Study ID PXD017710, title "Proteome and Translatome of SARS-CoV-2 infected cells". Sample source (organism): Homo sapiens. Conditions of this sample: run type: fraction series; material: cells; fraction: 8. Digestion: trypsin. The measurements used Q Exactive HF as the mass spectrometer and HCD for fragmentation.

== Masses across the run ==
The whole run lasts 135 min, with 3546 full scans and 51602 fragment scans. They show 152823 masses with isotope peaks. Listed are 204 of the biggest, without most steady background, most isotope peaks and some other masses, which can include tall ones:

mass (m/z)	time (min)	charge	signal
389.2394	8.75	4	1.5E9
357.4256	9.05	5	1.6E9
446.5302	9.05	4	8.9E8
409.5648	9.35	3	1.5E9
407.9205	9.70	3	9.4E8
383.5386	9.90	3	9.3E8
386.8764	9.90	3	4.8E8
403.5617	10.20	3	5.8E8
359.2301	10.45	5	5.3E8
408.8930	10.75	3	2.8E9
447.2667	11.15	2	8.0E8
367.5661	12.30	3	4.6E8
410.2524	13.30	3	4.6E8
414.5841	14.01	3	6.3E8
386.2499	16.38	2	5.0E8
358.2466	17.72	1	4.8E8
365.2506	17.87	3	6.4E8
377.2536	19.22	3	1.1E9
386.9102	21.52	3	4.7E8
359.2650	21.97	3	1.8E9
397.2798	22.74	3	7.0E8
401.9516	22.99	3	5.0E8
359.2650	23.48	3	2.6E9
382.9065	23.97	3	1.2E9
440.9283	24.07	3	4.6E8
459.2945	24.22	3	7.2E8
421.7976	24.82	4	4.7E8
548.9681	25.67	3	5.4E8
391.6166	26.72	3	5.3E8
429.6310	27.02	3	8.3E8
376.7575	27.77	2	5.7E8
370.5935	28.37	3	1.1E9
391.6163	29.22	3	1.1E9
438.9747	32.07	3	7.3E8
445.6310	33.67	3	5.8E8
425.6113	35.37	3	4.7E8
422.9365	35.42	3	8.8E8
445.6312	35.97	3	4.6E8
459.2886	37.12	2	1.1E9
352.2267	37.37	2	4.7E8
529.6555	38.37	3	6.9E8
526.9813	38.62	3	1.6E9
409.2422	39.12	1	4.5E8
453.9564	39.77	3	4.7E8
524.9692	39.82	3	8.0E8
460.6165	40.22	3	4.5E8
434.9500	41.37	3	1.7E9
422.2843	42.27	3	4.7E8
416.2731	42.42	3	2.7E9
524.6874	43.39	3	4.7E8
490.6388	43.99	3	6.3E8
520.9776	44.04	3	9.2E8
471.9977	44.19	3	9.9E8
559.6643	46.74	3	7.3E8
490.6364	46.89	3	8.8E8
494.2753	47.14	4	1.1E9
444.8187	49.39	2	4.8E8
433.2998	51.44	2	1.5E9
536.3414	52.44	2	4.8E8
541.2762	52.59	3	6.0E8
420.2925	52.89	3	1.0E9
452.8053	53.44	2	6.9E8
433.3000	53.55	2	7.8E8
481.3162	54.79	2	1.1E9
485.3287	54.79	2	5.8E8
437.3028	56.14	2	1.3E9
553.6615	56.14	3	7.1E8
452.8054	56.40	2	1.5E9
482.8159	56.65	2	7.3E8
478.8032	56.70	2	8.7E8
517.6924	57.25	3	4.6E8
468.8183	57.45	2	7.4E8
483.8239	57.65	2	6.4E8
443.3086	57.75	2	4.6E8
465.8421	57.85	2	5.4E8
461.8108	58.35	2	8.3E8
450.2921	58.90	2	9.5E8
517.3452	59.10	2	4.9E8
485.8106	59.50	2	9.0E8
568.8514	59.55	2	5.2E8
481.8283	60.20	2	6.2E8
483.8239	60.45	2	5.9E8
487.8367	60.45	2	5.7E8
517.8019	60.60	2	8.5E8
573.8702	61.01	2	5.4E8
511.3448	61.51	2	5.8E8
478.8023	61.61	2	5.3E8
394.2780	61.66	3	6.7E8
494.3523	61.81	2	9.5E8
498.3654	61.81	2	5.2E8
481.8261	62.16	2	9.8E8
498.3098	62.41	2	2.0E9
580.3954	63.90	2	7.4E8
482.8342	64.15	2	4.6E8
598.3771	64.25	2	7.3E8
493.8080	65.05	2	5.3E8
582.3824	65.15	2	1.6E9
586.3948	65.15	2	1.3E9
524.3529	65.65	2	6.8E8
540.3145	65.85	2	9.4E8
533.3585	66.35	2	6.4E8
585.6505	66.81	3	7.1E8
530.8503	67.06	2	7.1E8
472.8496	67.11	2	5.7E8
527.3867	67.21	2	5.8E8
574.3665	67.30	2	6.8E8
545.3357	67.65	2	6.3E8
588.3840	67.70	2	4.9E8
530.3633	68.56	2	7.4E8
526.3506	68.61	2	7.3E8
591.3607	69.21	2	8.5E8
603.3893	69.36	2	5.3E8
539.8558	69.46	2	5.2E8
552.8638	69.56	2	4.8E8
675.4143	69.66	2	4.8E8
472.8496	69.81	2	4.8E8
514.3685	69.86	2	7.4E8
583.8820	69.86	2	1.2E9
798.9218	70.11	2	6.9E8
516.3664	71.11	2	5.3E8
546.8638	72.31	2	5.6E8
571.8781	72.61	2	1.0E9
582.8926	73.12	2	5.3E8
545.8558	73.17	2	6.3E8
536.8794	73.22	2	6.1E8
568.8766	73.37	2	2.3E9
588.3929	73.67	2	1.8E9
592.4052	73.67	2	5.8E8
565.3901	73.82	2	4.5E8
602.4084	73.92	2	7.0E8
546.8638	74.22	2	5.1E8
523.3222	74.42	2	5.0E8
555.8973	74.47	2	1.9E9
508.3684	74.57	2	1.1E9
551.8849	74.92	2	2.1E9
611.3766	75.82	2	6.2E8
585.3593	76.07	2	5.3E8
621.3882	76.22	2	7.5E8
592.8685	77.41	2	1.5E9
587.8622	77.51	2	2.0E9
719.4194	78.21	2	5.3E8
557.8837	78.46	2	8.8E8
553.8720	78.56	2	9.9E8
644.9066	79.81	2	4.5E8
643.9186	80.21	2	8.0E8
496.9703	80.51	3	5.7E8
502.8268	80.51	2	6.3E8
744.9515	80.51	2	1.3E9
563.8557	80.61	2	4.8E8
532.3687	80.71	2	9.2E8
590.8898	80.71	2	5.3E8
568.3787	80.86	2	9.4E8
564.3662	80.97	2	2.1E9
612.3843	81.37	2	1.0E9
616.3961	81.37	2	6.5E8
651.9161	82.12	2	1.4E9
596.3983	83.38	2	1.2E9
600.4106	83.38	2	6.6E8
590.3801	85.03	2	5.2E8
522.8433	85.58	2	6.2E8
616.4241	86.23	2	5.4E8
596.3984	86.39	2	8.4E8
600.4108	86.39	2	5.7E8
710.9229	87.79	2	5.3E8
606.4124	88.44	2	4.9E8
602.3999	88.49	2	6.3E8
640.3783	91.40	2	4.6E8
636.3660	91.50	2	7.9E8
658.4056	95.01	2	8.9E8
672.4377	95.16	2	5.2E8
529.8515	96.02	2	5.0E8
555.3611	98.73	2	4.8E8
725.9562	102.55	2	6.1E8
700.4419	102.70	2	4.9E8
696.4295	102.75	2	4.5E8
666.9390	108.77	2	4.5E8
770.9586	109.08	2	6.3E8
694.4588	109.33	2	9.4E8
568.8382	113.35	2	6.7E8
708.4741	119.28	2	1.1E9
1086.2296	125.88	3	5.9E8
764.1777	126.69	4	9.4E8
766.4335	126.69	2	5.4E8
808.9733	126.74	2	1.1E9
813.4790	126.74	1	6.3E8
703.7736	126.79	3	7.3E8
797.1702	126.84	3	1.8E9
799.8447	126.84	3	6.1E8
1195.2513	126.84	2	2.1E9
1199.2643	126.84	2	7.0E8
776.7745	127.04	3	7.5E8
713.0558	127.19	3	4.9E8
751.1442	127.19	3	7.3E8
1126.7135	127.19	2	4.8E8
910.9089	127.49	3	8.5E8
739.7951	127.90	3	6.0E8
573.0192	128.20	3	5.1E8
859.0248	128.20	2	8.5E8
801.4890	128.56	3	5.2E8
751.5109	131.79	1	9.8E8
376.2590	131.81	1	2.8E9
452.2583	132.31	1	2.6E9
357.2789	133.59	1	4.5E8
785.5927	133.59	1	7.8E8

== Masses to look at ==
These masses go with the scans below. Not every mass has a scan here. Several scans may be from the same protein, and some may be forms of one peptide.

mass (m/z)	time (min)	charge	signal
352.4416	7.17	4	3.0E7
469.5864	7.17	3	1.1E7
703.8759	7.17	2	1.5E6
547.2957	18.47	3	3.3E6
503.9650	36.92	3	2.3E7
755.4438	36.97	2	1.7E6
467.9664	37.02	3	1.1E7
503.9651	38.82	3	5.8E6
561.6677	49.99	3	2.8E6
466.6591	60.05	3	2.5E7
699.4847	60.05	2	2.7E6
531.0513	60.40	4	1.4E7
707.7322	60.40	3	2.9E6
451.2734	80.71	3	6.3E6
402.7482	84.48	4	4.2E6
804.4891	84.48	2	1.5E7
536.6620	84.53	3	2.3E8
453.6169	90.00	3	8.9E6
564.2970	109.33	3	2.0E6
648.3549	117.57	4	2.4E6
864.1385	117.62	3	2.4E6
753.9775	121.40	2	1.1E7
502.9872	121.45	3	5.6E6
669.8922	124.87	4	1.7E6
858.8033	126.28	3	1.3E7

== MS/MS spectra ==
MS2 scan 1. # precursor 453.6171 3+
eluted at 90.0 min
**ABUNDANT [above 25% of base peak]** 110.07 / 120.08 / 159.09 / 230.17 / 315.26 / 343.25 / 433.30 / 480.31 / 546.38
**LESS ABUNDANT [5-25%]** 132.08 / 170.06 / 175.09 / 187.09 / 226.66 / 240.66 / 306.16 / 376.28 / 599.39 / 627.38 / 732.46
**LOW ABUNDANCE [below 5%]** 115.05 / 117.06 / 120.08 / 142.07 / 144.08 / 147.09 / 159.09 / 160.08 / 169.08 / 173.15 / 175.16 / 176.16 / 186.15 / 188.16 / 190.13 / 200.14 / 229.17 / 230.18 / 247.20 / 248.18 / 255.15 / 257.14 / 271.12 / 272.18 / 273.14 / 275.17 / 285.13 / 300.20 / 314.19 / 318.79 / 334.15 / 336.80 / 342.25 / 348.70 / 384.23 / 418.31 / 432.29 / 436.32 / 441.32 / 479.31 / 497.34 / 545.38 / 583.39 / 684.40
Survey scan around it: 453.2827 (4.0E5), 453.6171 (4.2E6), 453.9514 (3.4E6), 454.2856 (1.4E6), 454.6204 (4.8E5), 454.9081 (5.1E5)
Possible sequences:
1. (tmt)-LHFWLGK(tmt) 85%
2. (tmt)-IHFWIGK(tmt) 10%
The sequence fits with Ile and with Leu.
Interpreted peaks (best match): 376.28 = y1, 433.30 = y2, 546.38 = y3, 732.46 = y4, 343.25 = b1, 480.31 = b2, 240.66 = b2^2, 627.38 = b3, 314.19 = b3^2, 315.26 = a1, 599.39 = a3, 257.14 = internal HF-CO, 285.13 = internal HF, 306.16 = internal FW-CO, 334.15 = internal FW, 110.07 = imm H, 120.08 = imm F, 159.09 = imm W, 230.17 = tag ion

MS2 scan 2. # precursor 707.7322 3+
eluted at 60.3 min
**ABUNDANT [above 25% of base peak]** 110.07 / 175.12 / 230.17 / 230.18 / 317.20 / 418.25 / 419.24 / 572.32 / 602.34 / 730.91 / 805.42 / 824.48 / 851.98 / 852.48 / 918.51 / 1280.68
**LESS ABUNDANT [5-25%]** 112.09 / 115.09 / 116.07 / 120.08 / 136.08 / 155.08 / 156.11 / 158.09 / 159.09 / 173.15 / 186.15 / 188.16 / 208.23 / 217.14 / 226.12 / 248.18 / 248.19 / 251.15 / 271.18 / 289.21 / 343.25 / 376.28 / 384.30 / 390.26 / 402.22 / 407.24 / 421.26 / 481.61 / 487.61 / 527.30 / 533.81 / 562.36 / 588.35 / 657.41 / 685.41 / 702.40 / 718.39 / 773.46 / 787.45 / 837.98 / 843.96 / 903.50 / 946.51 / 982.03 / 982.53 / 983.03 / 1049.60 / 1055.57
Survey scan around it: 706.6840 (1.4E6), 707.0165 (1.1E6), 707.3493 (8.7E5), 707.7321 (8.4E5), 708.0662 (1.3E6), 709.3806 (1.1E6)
Possible sequences:
1. (tmt)-STPGLRPQHLSGLEMIR 99%
Interpreted peaks: 175.12 = y1, 419.24 = y3, 718.39 = y6, 805.42 = y7, 918.51 = y8, 1055.57 = y9, 1280.68 = y11, 852.48 = y15^2, 317.20 = b1, 418.25 = b2, 572.32 = b4, 685.41 = b5, 421.26 = b6^2, 533.81 = b8^2, 602.34 = b9^2, 702.40 = b11^2, 730.91 = b12^2, 787.45 = b13^2, 851.98 = b14^2, 158.09 = y1-NH3, 271.18 = y2-NH3, 402.22 = y3-NH3, 843.96 = y15-NH3^2, 824.48 = b6-NH3, 1049.60 = b8-NH3, 289.21 = a1, 390.26 = a2, 657.41 = a5, 155.08 = internal PG, 226.12 = internal PQ, 251.15 = internal HL, 110.07 = imm H, 112.09 = imm R-NH3, 230.17 = tag ion

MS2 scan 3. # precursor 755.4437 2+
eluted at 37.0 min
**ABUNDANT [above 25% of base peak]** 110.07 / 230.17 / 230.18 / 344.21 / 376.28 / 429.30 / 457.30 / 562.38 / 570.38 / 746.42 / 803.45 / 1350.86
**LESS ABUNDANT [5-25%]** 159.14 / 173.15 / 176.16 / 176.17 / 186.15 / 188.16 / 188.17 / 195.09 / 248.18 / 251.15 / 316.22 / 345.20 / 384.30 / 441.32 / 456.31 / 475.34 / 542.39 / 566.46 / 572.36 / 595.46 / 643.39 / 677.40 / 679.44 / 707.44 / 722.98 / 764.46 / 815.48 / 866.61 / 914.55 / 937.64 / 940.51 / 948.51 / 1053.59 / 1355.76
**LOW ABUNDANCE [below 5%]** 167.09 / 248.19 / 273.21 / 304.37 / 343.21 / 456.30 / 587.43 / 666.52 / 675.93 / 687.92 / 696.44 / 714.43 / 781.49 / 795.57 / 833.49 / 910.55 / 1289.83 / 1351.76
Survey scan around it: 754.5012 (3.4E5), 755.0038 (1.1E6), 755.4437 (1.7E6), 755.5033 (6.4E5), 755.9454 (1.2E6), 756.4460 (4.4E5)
Possible sequences:
1. (tmt)-NIIHGS(-h2o)DSVK(tmt) 90%
Interpreted peaks: 376.28 = y1, 475.34 = y2, 562.38 = y3, 677.40 = y4, 746.42 = y5, 803.45 = y6, 940.51 = y7, 1053.59 = y8, 344.21 = b1, 457.30 = b2, 570.38 = b3, 707.44 = b4, 764.46 = b5, 833.49 = b6, 948.51 = b7, 815.48 = b6-H2O, 316.22 = a1, 429.30 = a2, 542.39 = a3, 679.44 = a4, 167.09 = internal HG-CO, 195.09 = internal HG, 251.15 = internal IH, 110.07 = imm H, 230.17 = tag ion

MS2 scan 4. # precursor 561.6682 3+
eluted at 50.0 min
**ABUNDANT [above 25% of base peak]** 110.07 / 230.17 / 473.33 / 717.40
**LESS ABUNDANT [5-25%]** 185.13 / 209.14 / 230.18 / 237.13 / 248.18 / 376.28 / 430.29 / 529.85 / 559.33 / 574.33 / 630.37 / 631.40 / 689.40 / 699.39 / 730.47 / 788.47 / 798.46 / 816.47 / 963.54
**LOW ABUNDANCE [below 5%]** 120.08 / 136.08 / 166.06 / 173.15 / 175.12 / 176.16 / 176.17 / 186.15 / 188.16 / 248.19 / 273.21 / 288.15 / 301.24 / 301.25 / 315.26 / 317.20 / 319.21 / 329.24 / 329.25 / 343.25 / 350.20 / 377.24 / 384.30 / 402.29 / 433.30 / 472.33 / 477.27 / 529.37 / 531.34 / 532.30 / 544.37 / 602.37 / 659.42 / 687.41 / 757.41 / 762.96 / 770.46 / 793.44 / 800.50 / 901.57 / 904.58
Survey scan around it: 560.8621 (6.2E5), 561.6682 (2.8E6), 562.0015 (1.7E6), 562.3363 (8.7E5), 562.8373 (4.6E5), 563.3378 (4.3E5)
Possible sequences:
1. (tmt)-SIEASVHVSAPK(tmt) 99%
Interpreted peaks: 376.28 = y1, 473.33 = y2, 544.37 = y3, 631.40 = y4, 730.47 = y5, 317.20 = b1, 430.29 = b2, 559.33 = b3, 630.37 = b4, 717.40 = b5, 816.47 = b6, 477.27 = b7^2, 699.39 = b5-H2O, 798.46 = b6-H2O, 402.29 = a2, 531.34 = a3, 602.37 = a4, 689.40 = a5, 788.47 = a6, 209.14 = internal VH-CO, 237.13 = internal VH, 110.07 = imm H, 230.17 = tag ion

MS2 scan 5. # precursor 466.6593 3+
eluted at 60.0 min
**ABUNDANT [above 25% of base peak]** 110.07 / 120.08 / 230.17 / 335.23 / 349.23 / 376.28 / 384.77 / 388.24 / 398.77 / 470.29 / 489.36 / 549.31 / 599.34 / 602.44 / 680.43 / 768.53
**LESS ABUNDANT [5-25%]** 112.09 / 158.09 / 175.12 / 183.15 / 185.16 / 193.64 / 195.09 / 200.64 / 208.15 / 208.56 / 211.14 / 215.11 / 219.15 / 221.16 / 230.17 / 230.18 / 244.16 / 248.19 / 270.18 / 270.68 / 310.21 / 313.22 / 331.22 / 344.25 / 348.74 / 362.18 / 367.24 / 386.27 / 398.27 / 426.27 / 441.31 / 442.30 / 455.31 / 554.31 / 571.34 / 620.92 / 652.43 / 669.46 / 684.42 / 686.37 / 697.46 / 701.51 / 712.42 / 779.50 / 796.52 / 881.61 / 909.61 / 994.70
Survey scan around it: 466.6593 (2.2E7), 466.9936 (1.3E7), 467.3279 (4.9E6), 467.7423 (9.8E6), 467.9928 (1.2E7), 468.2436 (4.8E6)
Possible sequences:
1. (tmt)-RTPIVIIK(tmt) 99%
Interpreted peaks: 376.28 = y1, 489.36 = y2, 602.44 = y3, 701.51 = y4, 386.27 = b1, 193.64 = b1^2, 244.16 = b2^2, 697.46 = b4, 349.23 = b4^2, 796.52 = b5, 398.77 = b5^2, 909.61 = b6, 455.31 = b6^2, 470.29 = b2-NH3, 680.43 = b4-NH3, 779.50 = b5-NH3, 669.46 = a4, 768.53 = a5, 881.61 = a6, 310.21 = internal PIV, 112.09 = imm R-NH3, 230.17 = tag ion
Probable co-eluting peptide: (tmt)-TGPNLHGLFGR/3 at m/z 466.60, with 175.12 = y1, 388.24 = b2, 549.31 = y5, 599.34 = b4, 686.37 = y6, 712.42 = b5

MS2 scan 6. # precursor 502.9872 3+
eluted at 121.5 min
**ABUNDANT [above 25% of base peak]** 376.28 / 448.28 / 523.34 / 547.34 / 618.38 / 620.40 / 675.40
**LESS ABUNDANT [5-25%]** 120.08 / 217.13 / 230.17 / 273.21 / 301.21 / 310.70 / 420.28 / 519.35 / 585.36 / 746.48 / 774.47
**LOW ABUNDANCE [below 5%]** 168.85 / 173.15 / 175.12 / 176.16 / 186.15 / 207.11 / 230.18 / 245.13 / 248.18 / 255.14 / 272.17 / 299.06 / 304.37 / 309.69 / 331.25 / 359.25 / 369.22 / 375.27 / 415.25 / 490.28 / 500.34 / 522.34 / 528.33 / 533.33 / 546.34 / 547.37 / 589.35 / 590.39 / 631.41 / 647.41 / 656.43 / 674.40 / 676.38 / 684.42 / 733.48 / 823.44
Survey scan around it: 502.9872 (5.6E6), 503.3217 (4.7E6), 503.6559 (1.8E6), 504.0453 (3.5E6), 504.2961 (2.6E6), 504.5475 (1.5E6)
Possible sequences:
1. (tmt)-AFVAGVLPFK(tmt) 99%
Interpreted peaks: 376.28 = y1, 523.34 = y2, 620.40 = y3, 310.70 = y3^2, 733.48 = y4, 301.21 = b1, 448.28 = b2, 547.34 = b3, 618.38 = b4, 675.40 = b5, 774.47 = b6, 359.25 = y1-NH3, 273.21 = a1, 420.28 = a2, 519.35 = a3, 590.39 = a4, 647.41 = a5, 746.48 = a6, 217.13 = internal PF-CO, 245.13 = internal PF, 120.08 = imm F, 230.17 = tag ion
Probable co-eluting peptide: (tmt)-ANLGVFSVFAPR/3 at m/z 502.96, with 175.12 = y1, 272.17 = y2, 415.25 = b2, 490.28 = y4, 528.33 = b3, 585.36 = b4, 589.35 = y5, 676.38 = y6, 684.42 = b5, 823.44 = y7

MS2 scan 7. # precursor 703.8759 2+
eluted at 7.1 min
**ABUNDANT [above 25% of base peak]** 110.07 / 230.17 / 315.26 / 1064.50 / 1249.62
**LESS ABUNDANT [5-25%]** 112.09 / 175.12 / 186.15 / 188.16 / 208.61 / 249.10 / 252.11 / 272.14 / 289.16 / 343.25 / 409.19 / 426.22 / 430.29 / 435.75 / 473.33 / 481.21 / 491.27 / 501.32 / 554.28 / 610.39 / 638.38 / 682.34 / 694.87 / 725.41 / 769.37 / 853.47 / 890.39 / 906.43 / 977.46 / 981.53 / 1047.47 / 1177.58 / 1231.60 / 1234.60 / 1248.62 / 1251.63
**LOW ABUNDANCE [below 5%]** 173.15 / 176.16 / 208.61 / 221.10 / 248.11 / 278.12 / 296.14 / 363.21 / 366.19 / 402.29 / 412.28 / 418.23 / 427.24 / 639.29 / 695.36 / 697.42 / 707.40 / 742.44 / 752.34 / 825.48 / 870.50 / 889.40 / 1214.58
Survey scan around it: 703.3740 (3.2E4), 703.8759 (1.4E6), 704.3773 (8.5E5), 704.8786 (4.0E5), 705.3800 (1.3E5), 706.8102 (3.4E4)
Possible sequences:
1. (tmt)-ISAHSQQHNR 99%
Interpreted peaks: 175.12 = y1, 289.16 = y2, 426.22 = y3, 554.28 = y4, 682.34 = y5, 769.37 = y6, 906.43 = y7, 977.46 = y8, 1064.50 = y9, 343.25 = b1, 430.29 = b2, 501.32 = b3, 638.38 = b4, 725.41 = b5, 363.21 = b5^2, 853.47 = b6, 427.24 = b6^2, 981.53 = b7, 491.27 = b7^2, 272.14 = y2-NH3, 409.19 = y3-NH3, 752.34 = y6-NH3, 889.40 = y7-NH3, 1047.47 = y9-NH3, 412.28 = b2-H2O, 707.40 = b5-H2O, 418.23 = b6-H2O^2, 315.26 = a1, 402.29 = a2, 473.33 = a3, 610.39 = a4, 697.42 = a5, 825.48 = a6, 694.87 = precursor-H2O^2, 695.36 = precursor-NH3^2, 252.11 = internal HN, 278.12 = internal SAH-H2O, 296.14 = internal SAH, 481.21 = internal HSQQ, 110.07 = imm H, 112.09 = imm R-NH3, 230.17 = tag ion

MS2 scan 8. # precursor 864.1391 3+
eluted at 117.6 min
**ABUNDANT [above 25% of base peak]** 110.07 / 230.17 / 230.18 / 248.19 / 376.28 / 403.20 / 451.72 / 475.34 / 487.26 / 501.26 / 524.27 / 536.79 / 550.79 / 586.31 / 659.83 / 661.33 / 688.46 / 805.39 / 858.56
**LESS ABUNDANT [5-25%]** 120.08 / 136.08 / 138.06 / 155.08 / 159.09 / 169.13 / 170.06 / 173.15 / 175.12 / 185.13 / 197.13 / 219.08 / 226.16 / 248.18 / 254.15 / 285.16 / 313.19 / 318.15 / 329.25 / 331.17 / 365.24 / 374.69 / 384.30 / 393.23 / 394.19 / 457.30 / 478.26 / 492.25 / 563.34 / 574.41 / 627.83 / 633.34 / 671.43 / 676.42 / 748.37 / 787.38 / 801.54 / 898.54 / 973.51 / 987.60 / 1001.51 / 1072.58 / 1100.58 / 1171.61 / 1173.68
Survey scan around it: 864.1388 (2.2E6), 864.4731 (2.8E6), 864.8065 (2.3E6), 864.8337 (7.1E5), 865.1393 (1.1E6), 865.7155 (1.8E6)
Possible sequences:
1. (tmt)-YMHSGPVVAM(ox)VWEGLNVVK(tmt) 99%
Interpreted peaks: 376.28 = y1, 475.34 = y2, 574.41 = y3, 688.46 = y4, 801.54 = y5, 858.56 = y6, 987.60 = y7, 1173.68 = y8, 393.23 = b1, 524.27 = b2, 661.33 = b3, 331.17 = b3^2, 748.37 = b4, 374.69 = b4^2, 805.39 = b5, 403.20 = b5^2, 451.72 = b6^2, 1001.51 = b7, 501.26 = b7^2, 1100.58 = b8, 550.79 = b8^2, 1171.61 = b9, 586.31 = b9^2, 659.83 = b10^2, 671.43 = y4-NH3, 787.38 = b5-H2O, 394.19 = b5-H2O^2, 492.25 = b7-H2O^2, 365.24 = a1, 633.34 = a3, 973.51 = a7, 1072.58 = a8, 155.08 = internal GP, 169.13 = internal PV-CO, 197.13 = internal PV, 219.08 = internal AM(ox), 254.15 = internal GPV, 285.16 = internal GLN, 313.19 = internal NVV, 318.15 = internal VAM(ox), 110.07 = imm H, 136.08 = imm Y, 159.09 = imm W, 230.17 = tag ion

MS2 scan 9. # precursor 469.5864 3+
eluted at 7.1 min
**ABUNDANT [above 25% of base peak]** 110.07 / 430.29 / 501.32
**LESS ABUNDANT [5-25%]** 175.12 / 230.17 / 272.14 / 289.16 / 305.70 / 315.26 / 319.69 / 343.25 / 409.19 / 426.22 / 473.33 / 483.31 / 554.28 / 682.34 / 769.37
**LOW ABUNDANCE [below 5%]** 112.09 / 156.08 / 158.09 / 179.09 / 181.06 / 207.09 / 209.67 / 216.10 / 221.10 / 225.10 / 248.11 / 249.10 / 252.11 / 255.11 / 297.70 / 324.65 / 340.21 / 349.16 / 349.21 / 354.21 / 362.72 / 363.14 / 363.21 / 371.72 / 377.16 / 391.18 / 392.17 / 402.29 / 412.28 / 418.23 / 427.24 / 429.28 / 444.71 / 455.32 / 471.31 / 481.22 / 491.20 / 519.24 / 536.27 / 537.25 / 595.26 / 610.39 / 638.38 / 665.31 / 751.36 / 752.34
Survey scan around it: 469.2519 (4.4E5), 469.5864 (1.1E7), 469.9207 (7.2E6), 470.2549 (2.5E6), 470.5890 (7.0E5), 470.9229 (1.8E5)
The same neutral mass as scan 7, at another charge and at about the same time. The peaks in common include scan 7's b5^2, b6^2, y1, y2, y3, y4, y5 and y6.
Possible sequences:
1. (tmt)-ISAHSQQHNR 99%
Interpreted peaks: 175.12 = y1, 289.16 = y2, 426.22 = y3, 554.28 = y4, 682.34 = y5, 769.37 = y6, 343.25 = b1, 430.29 = b2, 501.32 = b3, 638.38 = b4, 319.69 = b4^2, 363.21 = b5^2, 427.24 = b6^2, 158.09 = y1-NH3, 272.14 = y2-NH3, 409.19 = y3-NH3, 536.27 = y4-H2O, 537.25 = y4-NH3, 665.31 = y5-NH3, 751.36 = y6-H2O, 752.34 = y6-NH3, 444.71 = y7-H2O^2, 412.28 = b2-H2O, 483.31 = b3-H2O, 354.21 = b5-H2O^2, 418.23 = b6-H2O^2, 315.26 = a1, 402.29 = a2, 473.33 = a3, 610.39 = a4, 207.09 = internal HS-H2O, 216.10 = internal SQ, 225.10 = internal HS, 252.11 = internal HN, 481.22 = internal HSQQ, 110.07 = imm H, 112.09 = imm R-NH3, 230.17 = tag ion

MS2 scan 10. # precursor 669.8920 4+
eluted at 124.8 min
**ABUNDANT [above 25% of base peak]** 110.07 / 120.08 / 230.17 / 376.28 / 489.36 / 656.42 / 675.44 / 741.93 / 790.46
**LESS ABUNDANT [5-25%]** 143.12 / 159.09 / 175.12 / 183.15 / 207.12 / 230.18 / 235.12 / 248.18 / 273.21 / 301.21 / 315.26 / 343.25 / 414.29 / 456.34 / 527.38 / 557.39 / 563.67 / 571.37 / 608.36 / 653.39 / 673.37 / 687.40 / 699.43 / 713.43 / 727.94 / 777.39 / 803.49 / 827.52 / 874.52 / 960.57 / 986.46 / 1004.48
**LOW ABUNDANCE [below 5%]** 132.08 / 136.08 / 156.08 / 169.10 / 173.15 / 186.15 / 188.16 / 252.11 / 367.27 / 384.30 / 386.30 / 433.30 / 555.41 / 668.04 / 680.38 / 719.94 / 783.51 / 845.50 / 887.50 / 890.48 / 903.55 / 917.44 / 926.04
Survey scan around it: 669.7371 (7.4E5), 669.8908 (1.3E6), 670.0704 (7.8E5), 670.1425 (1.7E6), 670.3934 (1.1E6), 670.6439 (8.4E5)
Possible sequences:
1. (tmt)-ALLEFAQGRPLGPHGLDWLK(tmt) 99%
Interpreted peaks: 376.28 = y1, 489.36 = y2, 675.44 = y3, 790.46 = y4, 903.55 = y5, 960.57 = y6, 301.21 = b1, 414.29 = b2, 527.38 = b3, 656.42 = b4, 803.49 = b5, 874.52 = b6, 608.36 = b9^2, 713.43 = b11^2, 741.93 = b12^2, 887.50 = b15^2, 668.04 = b17^3, 273.21 = a1, 386.30 = a2, 207.12 = internal PH-CO, 235.12 = internal PH, 110.07 = imm H, 120.08 = imm F, 159.09 = imm W, 230.17 = tag ion

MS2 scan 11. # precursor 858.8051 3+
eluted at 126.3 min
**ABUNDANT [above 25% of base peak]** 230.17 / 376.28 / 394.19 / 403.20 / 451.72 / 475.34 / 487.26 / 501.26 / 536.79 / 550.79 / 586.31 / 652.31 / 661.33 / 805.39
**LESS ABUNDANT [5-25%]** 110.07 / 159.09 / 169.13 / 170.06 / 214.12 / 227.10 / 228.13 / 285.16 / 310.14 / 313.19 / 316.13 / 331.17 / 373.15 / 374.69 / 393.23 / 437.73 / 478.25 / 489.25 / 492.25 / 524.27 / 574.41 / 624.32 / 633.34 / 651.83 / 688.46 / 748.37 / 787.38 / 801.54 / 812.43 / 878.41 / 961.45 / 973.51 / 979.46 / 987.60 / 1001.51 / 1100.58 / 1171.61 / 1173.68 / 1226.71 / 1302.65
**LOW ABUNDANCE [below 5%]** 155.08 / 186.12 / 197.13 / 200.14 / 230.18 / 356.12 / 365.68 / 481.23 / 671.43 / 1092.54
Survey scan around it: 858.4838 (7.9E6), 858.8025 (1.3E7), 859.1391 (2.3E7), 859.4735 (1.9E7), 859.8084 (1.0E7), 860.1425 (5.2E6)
Against scan 8, the neutral mass is about 16.00 Da lighter. Shared peaks include scan 8's b9^2, y1, y2, y3, y4, y5, y7 and y8. Moved by the same mass, divided by the ion's charge: that scan's b10^2 to 651.83.
Possible sequences:
1. (tmt)-YMHSGPVVAMVWEGLNVVK(tmt) 99%
Interpreted peaks: 376.28 = y1, 475.34 = y2, 574.41 = y3, 688.46 = y4, 801.54 = y5, 987.60 = y7, 1173.68 = y8, 393.23 = b1, 524.27 = b2, 661.33 = b3, 331.17 = b3^2, 748.37 = b4, 374.69 = b4^2, 805.39 = b5, 403.20 = b5^2, 451.72 = b6^2, 1001.51 = b7, 501.26 = b7^2, 1100.58 = b8, 550.79 = b8^2, 1171.61 = b9, 586.31 = b9^2, 1302.65 = b10, 651.83 = b10^2, 671.43 = y4-NH3, 365.68 = b4-H2O^2, 787.38 = b5-H2O, 394.19 = b5-H2O^2, 492.25 = b7-H2O^2, 633.34 = a3, 973.51 = a7, 155.08 = internal GP, 169.13 = internal PV-CO, 186.12 = internal NV-CO, 197.13 = internal PV, 200.14 = internal LN-CO, 214.12 = internal NV, 228.13 = internal LN, 285.16 = internal GLN, 313.19 = internal NVV, 316.13 = internal WE, 373.15 = internal WEG, 110.07 = imm H, 159.09 = imm W, 230.17 = tag ion

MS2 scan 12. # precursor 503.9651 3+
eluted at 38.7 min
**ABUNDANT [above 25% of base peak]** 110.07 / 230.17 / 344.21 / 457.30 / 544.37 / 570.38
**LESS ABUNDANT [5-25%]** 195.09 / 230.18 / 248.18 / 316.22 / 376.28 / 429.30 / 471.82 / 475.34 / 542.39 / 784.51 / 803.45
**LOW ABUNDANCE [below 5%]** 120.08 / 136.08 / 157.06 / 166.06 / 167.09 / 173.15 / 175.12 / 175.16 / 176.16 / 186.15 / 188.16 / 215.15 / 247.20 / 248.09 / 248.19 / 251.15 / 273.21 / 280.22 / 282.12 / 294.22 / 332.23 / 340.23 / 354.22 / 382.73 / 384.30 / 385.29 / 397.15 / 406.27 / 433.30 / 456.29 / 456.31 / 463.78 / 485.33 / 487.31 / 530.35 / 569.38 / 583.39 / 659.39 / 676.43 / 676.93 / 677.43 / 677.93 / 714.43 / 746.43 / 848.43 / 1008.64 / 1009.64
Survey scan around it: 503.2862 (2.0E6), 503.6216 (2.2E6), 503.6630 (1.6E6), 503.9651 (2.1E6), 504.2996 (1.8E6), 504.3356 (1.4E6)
Same neutral mass as scan 3, at another charge, but 2 min later. A modification may sit on another residue here, which would move the fragments between the two sites. Shared peaks include scan 3's b1, b2, b3, y1, y2, y5 and y6.
Possible sequences:
1. (tmt)-NIIHGSDS(-h2o)VK(tmt) 90%
Interpreted peaks: 376.28 = y1, 475.34 = y2, 544.37 = y3, 659.39 = y4, 746.43 = y5, 803.45 = y6, 344.21 = b1, 457.30 = b2, 570.38 = b3, 354.22 = b4^2, 382.73 = b5^2, 316.22 = a1, 429.30 = a2, 542.39 = a3, 167.09 = internal HG-CO, 195.09 = internal HG, 251.15 = internal IH, 282.12 = internal HGS, 397.15 = internal HGSD, 110.07 = imm H, 230.17 = tag ion

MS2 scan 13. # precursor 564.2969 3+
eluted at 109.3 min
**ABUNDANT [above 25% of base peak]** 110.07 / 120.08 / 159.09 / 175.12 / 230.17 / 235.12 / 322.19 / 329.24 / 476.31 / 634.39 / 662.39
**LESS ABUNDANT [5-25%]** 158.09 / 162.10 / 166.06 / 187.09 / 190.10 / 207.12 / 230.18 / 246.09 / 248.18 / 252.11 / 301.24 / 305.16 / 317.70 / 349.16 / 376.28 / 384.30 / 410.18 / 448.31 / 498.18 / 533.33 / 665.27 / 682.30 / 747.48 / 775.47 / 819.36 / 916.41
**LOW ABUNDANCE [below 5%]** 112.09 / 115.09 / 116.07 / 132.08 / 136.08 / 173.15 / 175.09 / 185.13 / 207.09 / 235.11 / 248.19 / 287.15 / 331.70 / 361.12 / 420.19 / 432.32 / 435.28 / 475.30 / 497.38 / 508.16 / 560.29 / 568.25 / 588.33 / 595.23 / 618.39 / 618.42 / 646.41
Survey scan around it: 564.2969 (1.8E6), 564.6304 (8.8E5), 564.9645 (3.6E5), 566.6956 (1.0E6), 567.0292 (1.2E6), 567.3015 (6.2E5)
Possible sequences:
1. (tmt)-VFWLPHNMDFR 99%
Interpreted peaks: 175.12 = y1, 322.19 = y2, 568.25 = y4, 682.30 = y5, 819.36 = y6, 410.18 = y6^2, 916.41 = y7, 329.24 = b1, 476.31 = b2, 662.39 = b3, 775.47 = b4, 158.09 = y1-NH3, 305.16 = y2-NH3, 420.19 = y3-NH3, 665.27 = y5-NH3, 301.24 = a1, 448.31 = a2, 634.39 = a3, 747.48 = a4, 207.12 = internal PH-CO, 235.12 = internal PH, 246.09 = internal NM, 252.11 = internal HN, 349.16 = internal PHN, 361.12 = internal NMD, 498.18 = internal HNMD, 595.23 = internal PHNMD, 110.07 = imm H, 112.09 = imm R-NH3, 120.08 = imm F, 159.09 = imm W, 230.17 = tag ion

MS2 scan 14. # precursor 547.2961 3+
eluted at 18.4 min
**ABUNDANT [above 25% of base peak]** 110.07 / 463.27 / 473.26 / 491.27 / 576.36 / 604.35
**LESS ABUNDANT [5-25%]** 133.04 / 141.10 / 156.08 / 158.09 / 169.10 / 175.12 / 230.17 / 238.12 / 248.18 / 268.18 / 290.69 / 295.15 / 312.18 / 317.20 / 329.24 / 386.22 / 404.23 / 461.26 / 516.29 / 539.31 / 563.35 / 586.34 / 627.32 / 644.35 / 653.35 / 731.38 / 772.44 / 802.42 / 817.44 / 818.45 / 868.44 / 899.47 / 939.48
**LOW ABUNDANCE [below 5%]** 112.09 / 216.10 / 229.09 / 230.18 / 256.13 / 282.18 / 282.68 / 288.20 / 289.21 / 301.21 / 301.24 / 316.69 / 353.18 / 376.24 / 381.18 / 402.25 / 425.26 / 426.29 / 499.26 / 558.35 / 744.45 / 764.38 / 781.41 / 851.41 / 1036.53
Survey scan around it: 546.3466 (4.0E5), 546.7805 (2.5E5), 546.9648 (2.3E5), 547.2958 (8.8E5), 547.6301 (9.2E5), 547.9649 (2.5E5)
Possible sequences:
1. (tmt)-SSSLPASQNNLRH 99%
Interpreted peaks: 156.08 = y1, 312.18 = y2, 425.26 = y3, 539.31 = y4, 653.35 = y5, 781.41 = y6, 868.44 = y7, 939.48 = y8, 1036.53 = y9, 317.20 = b1, 404.23 = b2, 491.27 = b3, 604.35 = b4, 772.44 = b6, 295.15 = y2-NH3, 764.38 = y6-NH3, 851.41 = y7-NH3, 386.22 = b2-H2O, 473.26 = b3-H2O, 586.34 = b4-H2O, 289.21 = a1, 376.24 = a2, 463.27 = a3, 576.36 = a4, 744.45 = a6, 141.10 = internal PA-CO, 169.10 = internal PA, 216.10 = internal SQ, 229.09 = internal NN, 238.12 = internal PAS-H2O, 256.13 = internal PAS, 282.18 = internal LPA, 110.07 = imm H, 112.09 = imm R-NH3, 230.17 = tag ion

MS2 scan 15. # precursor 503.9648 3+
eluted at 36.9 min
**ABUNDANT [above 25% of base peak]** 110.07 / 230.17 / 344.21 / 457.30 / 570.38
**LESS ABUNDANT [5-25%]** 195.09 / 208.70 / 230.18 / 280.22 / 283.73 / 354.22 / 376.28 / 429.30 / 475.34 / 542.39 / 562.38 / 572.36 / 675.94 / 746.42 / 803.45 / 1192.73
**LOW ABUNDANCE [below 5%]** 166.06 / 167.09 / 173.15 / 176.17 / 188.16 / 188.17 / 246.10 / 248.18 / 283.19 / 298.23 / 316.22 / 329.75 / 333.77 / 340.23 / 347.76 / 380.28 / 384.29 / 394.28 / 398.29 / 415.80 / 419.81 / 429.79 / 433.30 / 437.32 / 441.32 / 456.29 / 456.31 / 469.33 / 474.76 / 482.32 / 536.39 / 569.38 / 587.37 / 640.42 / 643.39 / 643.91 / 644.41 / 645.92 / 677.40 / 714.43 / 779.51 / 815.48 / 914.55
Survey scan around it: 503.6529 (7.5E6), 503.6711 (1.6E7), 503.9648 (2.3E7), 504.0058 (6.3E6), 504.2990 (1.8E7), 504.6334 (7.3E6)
Same neutral mass as scan 3, in a different charge state and at about the same time. Recurring here: scan 3's b2, b3, y1, y2, y3, y4, y5 and y6.
Possible sequences:
1. (tmt)-NIIHGS(-h2o)DSVK(tmt) 90%
Interpreted peaks: 376.28 = y1, 475.34 = y2, 562.38 = y3, 677.40 = y4, 746.42 = y5, 803.45 = y6, 344.21 = b1, 457.30 = b2, 570.38 = b3, 354.22 = b4^2, 474.76 = b7^2, 815.48 = b6-H2O, 316.22 = a1, 429.30 = a2, 542.39 = a3, 167.09 = internal HG-CO, 195.09 = internal HG, 110.07 = imm H, 230.17 = tag ion

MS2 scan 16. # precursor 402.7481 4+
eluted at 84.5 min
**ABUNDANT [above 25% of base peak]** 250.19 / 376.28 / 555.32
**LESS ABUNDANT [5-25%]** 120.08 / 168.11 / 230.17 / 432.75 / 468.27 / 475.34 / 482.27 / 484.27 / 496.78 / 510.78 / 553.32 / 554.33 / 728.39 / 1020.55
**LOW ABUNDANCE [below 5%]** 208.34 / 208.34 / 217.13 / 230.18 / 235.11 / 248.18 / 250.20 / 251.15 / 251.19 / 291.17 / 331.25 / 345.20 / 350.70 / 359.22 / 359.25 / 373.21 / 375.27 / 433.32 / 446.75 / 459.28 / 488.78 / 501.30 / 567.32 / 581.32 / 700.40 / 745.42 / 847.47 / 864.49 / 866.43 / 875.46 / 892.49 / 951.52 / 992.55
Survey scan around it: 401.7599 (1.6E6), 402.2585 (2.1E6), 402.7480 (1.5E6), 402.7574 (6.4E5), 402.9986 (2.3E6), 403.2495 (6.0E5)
Possible sequences:
1. (tmt)-DRPFFAGLVK(tmt) 99%
Interpreted peaks: 376.28 = y1, 475.34 = y2, 345.20 = b1, 501.30 = b2, 251.15 = b2^2, 745.42 = b4, 373.21 = b4^2, 892.49 = b5, 446.75 = b5^2, 482.27 = b6^2, 1020.55 = b7, 510.78 = b7^2, 567.32 = b8^2, 359.25 = y1-NH3, 484.27 = b2-NH3, 581.32 = b3-NH3, 291.17 = b3-NH3^2, 728.39 = b4-NH3, 875.46 = b5-NH3, 864.49 = a5, 992.55 = a7, 120.08 = imm F, 230.17 = tag ion

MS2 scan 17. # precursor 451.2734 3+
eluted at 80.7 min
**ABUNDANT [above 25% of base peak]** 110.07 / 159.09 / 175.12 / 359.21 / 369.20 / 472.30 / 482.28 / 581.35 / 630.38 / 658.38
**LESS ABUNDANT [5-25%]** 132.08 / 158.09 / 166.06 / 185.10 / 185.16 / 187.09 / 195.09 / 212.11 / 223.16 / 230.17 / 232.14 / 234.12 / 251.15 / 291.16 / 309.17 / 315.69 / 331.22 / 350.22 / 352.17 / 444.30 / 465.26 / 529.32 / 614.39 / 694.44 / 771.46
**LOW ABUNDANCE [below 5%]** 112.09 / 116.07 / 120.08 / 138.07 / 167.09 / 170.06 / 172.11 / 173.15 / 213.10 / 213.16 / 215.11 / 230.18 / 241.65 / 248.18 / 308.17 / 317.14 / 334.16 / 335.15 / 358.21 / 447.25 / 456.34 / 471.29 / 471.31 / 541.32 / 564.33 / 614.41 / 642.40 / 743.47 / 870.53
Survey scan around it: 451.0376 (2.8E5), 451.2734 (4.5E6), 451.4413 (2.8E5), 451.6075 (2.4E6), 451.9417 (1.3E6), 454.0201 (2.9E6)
Possible sequences:
1. (tmt)-ELWLVIHGR 99%
Interpreted peaks: 175.12 = y1, 232.14 = y2, 369.20 = y3, 185.10 = y3^2, 482.28 = y4, 241.65 = y4^2, 581.35 = y5, 694.44 = y6, 359.21 = b1, 472.30 = b2, 658.38 = b3, 771.46 = b4, 870.53 = b5, 158.09 = y1-NH3, 215.11 = y2-NH3, 352.17 = y3-NH3, 465.26 = y4-NH3, 564.33 = y5-NH3, 331.22 = a1, 444.30 = a2, 630.38 = a3, 743.47 = a4, 167.09 = internal HG-CO, 185.16 = internal LV-CO, 195.09 = internal HG, 213.16 = internal LV, 223.16 = internal IH-CO, 251.15 = internal IH, 308.17 = internal IHG, 350.22 = internal VIH, 110.07 = imm H, 112.09 = imm R-NH3, 159.09 = imm W, 230.17 = tag ion

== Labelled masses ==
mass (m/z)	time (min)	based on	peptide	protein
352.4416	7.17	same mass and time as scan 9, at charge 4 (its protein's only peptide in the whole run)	(tmt)-ISAHSQQHNR	MRPS6 (rests on one peptide)
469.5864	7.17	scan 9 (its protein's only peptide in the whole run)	(tmt)-ISAHSQQHNR	MRPS6 (rests on one peptide)
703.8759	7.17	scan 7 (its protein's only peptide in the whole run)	(tmt)-ISAHSQQHNR	MRPS6 (rests on one peptide)
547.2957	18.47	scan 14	(tmt)-SSSLPASQNNLRH	ARL2BP
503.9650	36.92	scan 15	(tmt)-NIIHGS(-h2o)DSVK(tmt)	NME2 (or a close relative)
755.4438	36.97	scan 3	(tmt)-NIIHGS(-h2o)DSVK(tmt)	NME2 (or a close relative)
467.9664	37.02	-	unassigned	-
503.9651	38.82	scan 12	(tmt)-NIIHGSDS(-h2o)VK(tmt)	NME2 (or a close relative)
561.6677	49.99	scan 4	(tmt)-SIEASVHVSAPK(tmt)	AHNAK2
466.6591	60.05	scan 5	(tmt)-RTPIVIIK(tmt)	SCIN
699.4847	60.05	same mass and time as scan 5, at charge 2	(tmt)-RTPIVIIK(tmt)	SCIN
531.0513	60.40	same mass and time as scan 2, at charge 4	(tmt)-STPGLRPQHLSGLEMIR	RTCA
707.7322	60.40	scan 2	(tmt)-STPGLRPQHLSGLEMIR	RTCA
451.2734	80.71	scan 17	(tmt)-ELWLVIHGR	CYB5B
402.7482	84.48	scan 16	(tmt)-DRPFFAGLVK(tmt)	a variant or close relative of NME2
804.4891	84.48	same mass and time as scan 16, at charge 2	(tmt)-DRPFFAGLVK(tmt)	a variant or close relative of NME2
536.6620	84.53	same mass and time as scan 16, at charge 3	(tmt)-DRPFFAGLVK(tmt)	a variant or close relative of NME2
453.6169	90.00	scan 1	(tmt)-LHFWLGK(tmt)	SCIN (or a close relative)
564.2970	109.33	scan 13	(tmt)-VFWLPHNMDFR	POLRMT
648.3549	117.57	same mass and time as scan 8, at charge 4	(tmt)-YMHSGPVVAM(ox)VWEGLNVVK(tmt)	a variant or close relative of NME2
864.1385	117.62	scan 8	(tmt)-YMHSGPVVAM(ox)VWEGLNVVK(tmt)	a variant or close relative of NME2
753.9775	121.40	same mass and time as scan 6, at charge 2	(tmt)-AFVAGVLPFK(tmt)	RTCA
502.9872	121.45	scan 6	(tmt)-AFVAGVLPFK(tmt)	RTCA
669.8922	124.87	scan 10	(tmt)-ALLEFAQGRPLGPHGLDWLK(tmt)	POLRMT
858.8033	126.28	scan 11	(tmt)-YMHSGPVVAMVWEGLNVVK(tmt)	a variant or close relative of NME2

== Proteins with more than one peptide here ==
- Scans 1 and 5: 2 peptides of Scinderin (SCIN, Q9Y6U3). These scans cover residues 62-68 and 688-695 of its 715 residues. 1 of the peptides could also come from a close relative.
- Scans 2 and 6: 2 peptides of RNA 3'-terminal phosphate cyclase (RTCA, O00442). These scans cover residues 44-60 and 196-205 of its 366 residues.
- Scans 3, 8, 11, 12, 15 and 16: 3 peptides of Nucleoside diphosphate kinase B (NME2, P22392) or of its close relatives.
- Scans 10 and 13: 2 peptides of DNA-directed RNA polymerase, mitochondrial (POLRMT, O00411). These scans cover residues 793-803 and 823-842 of its 1230 residues.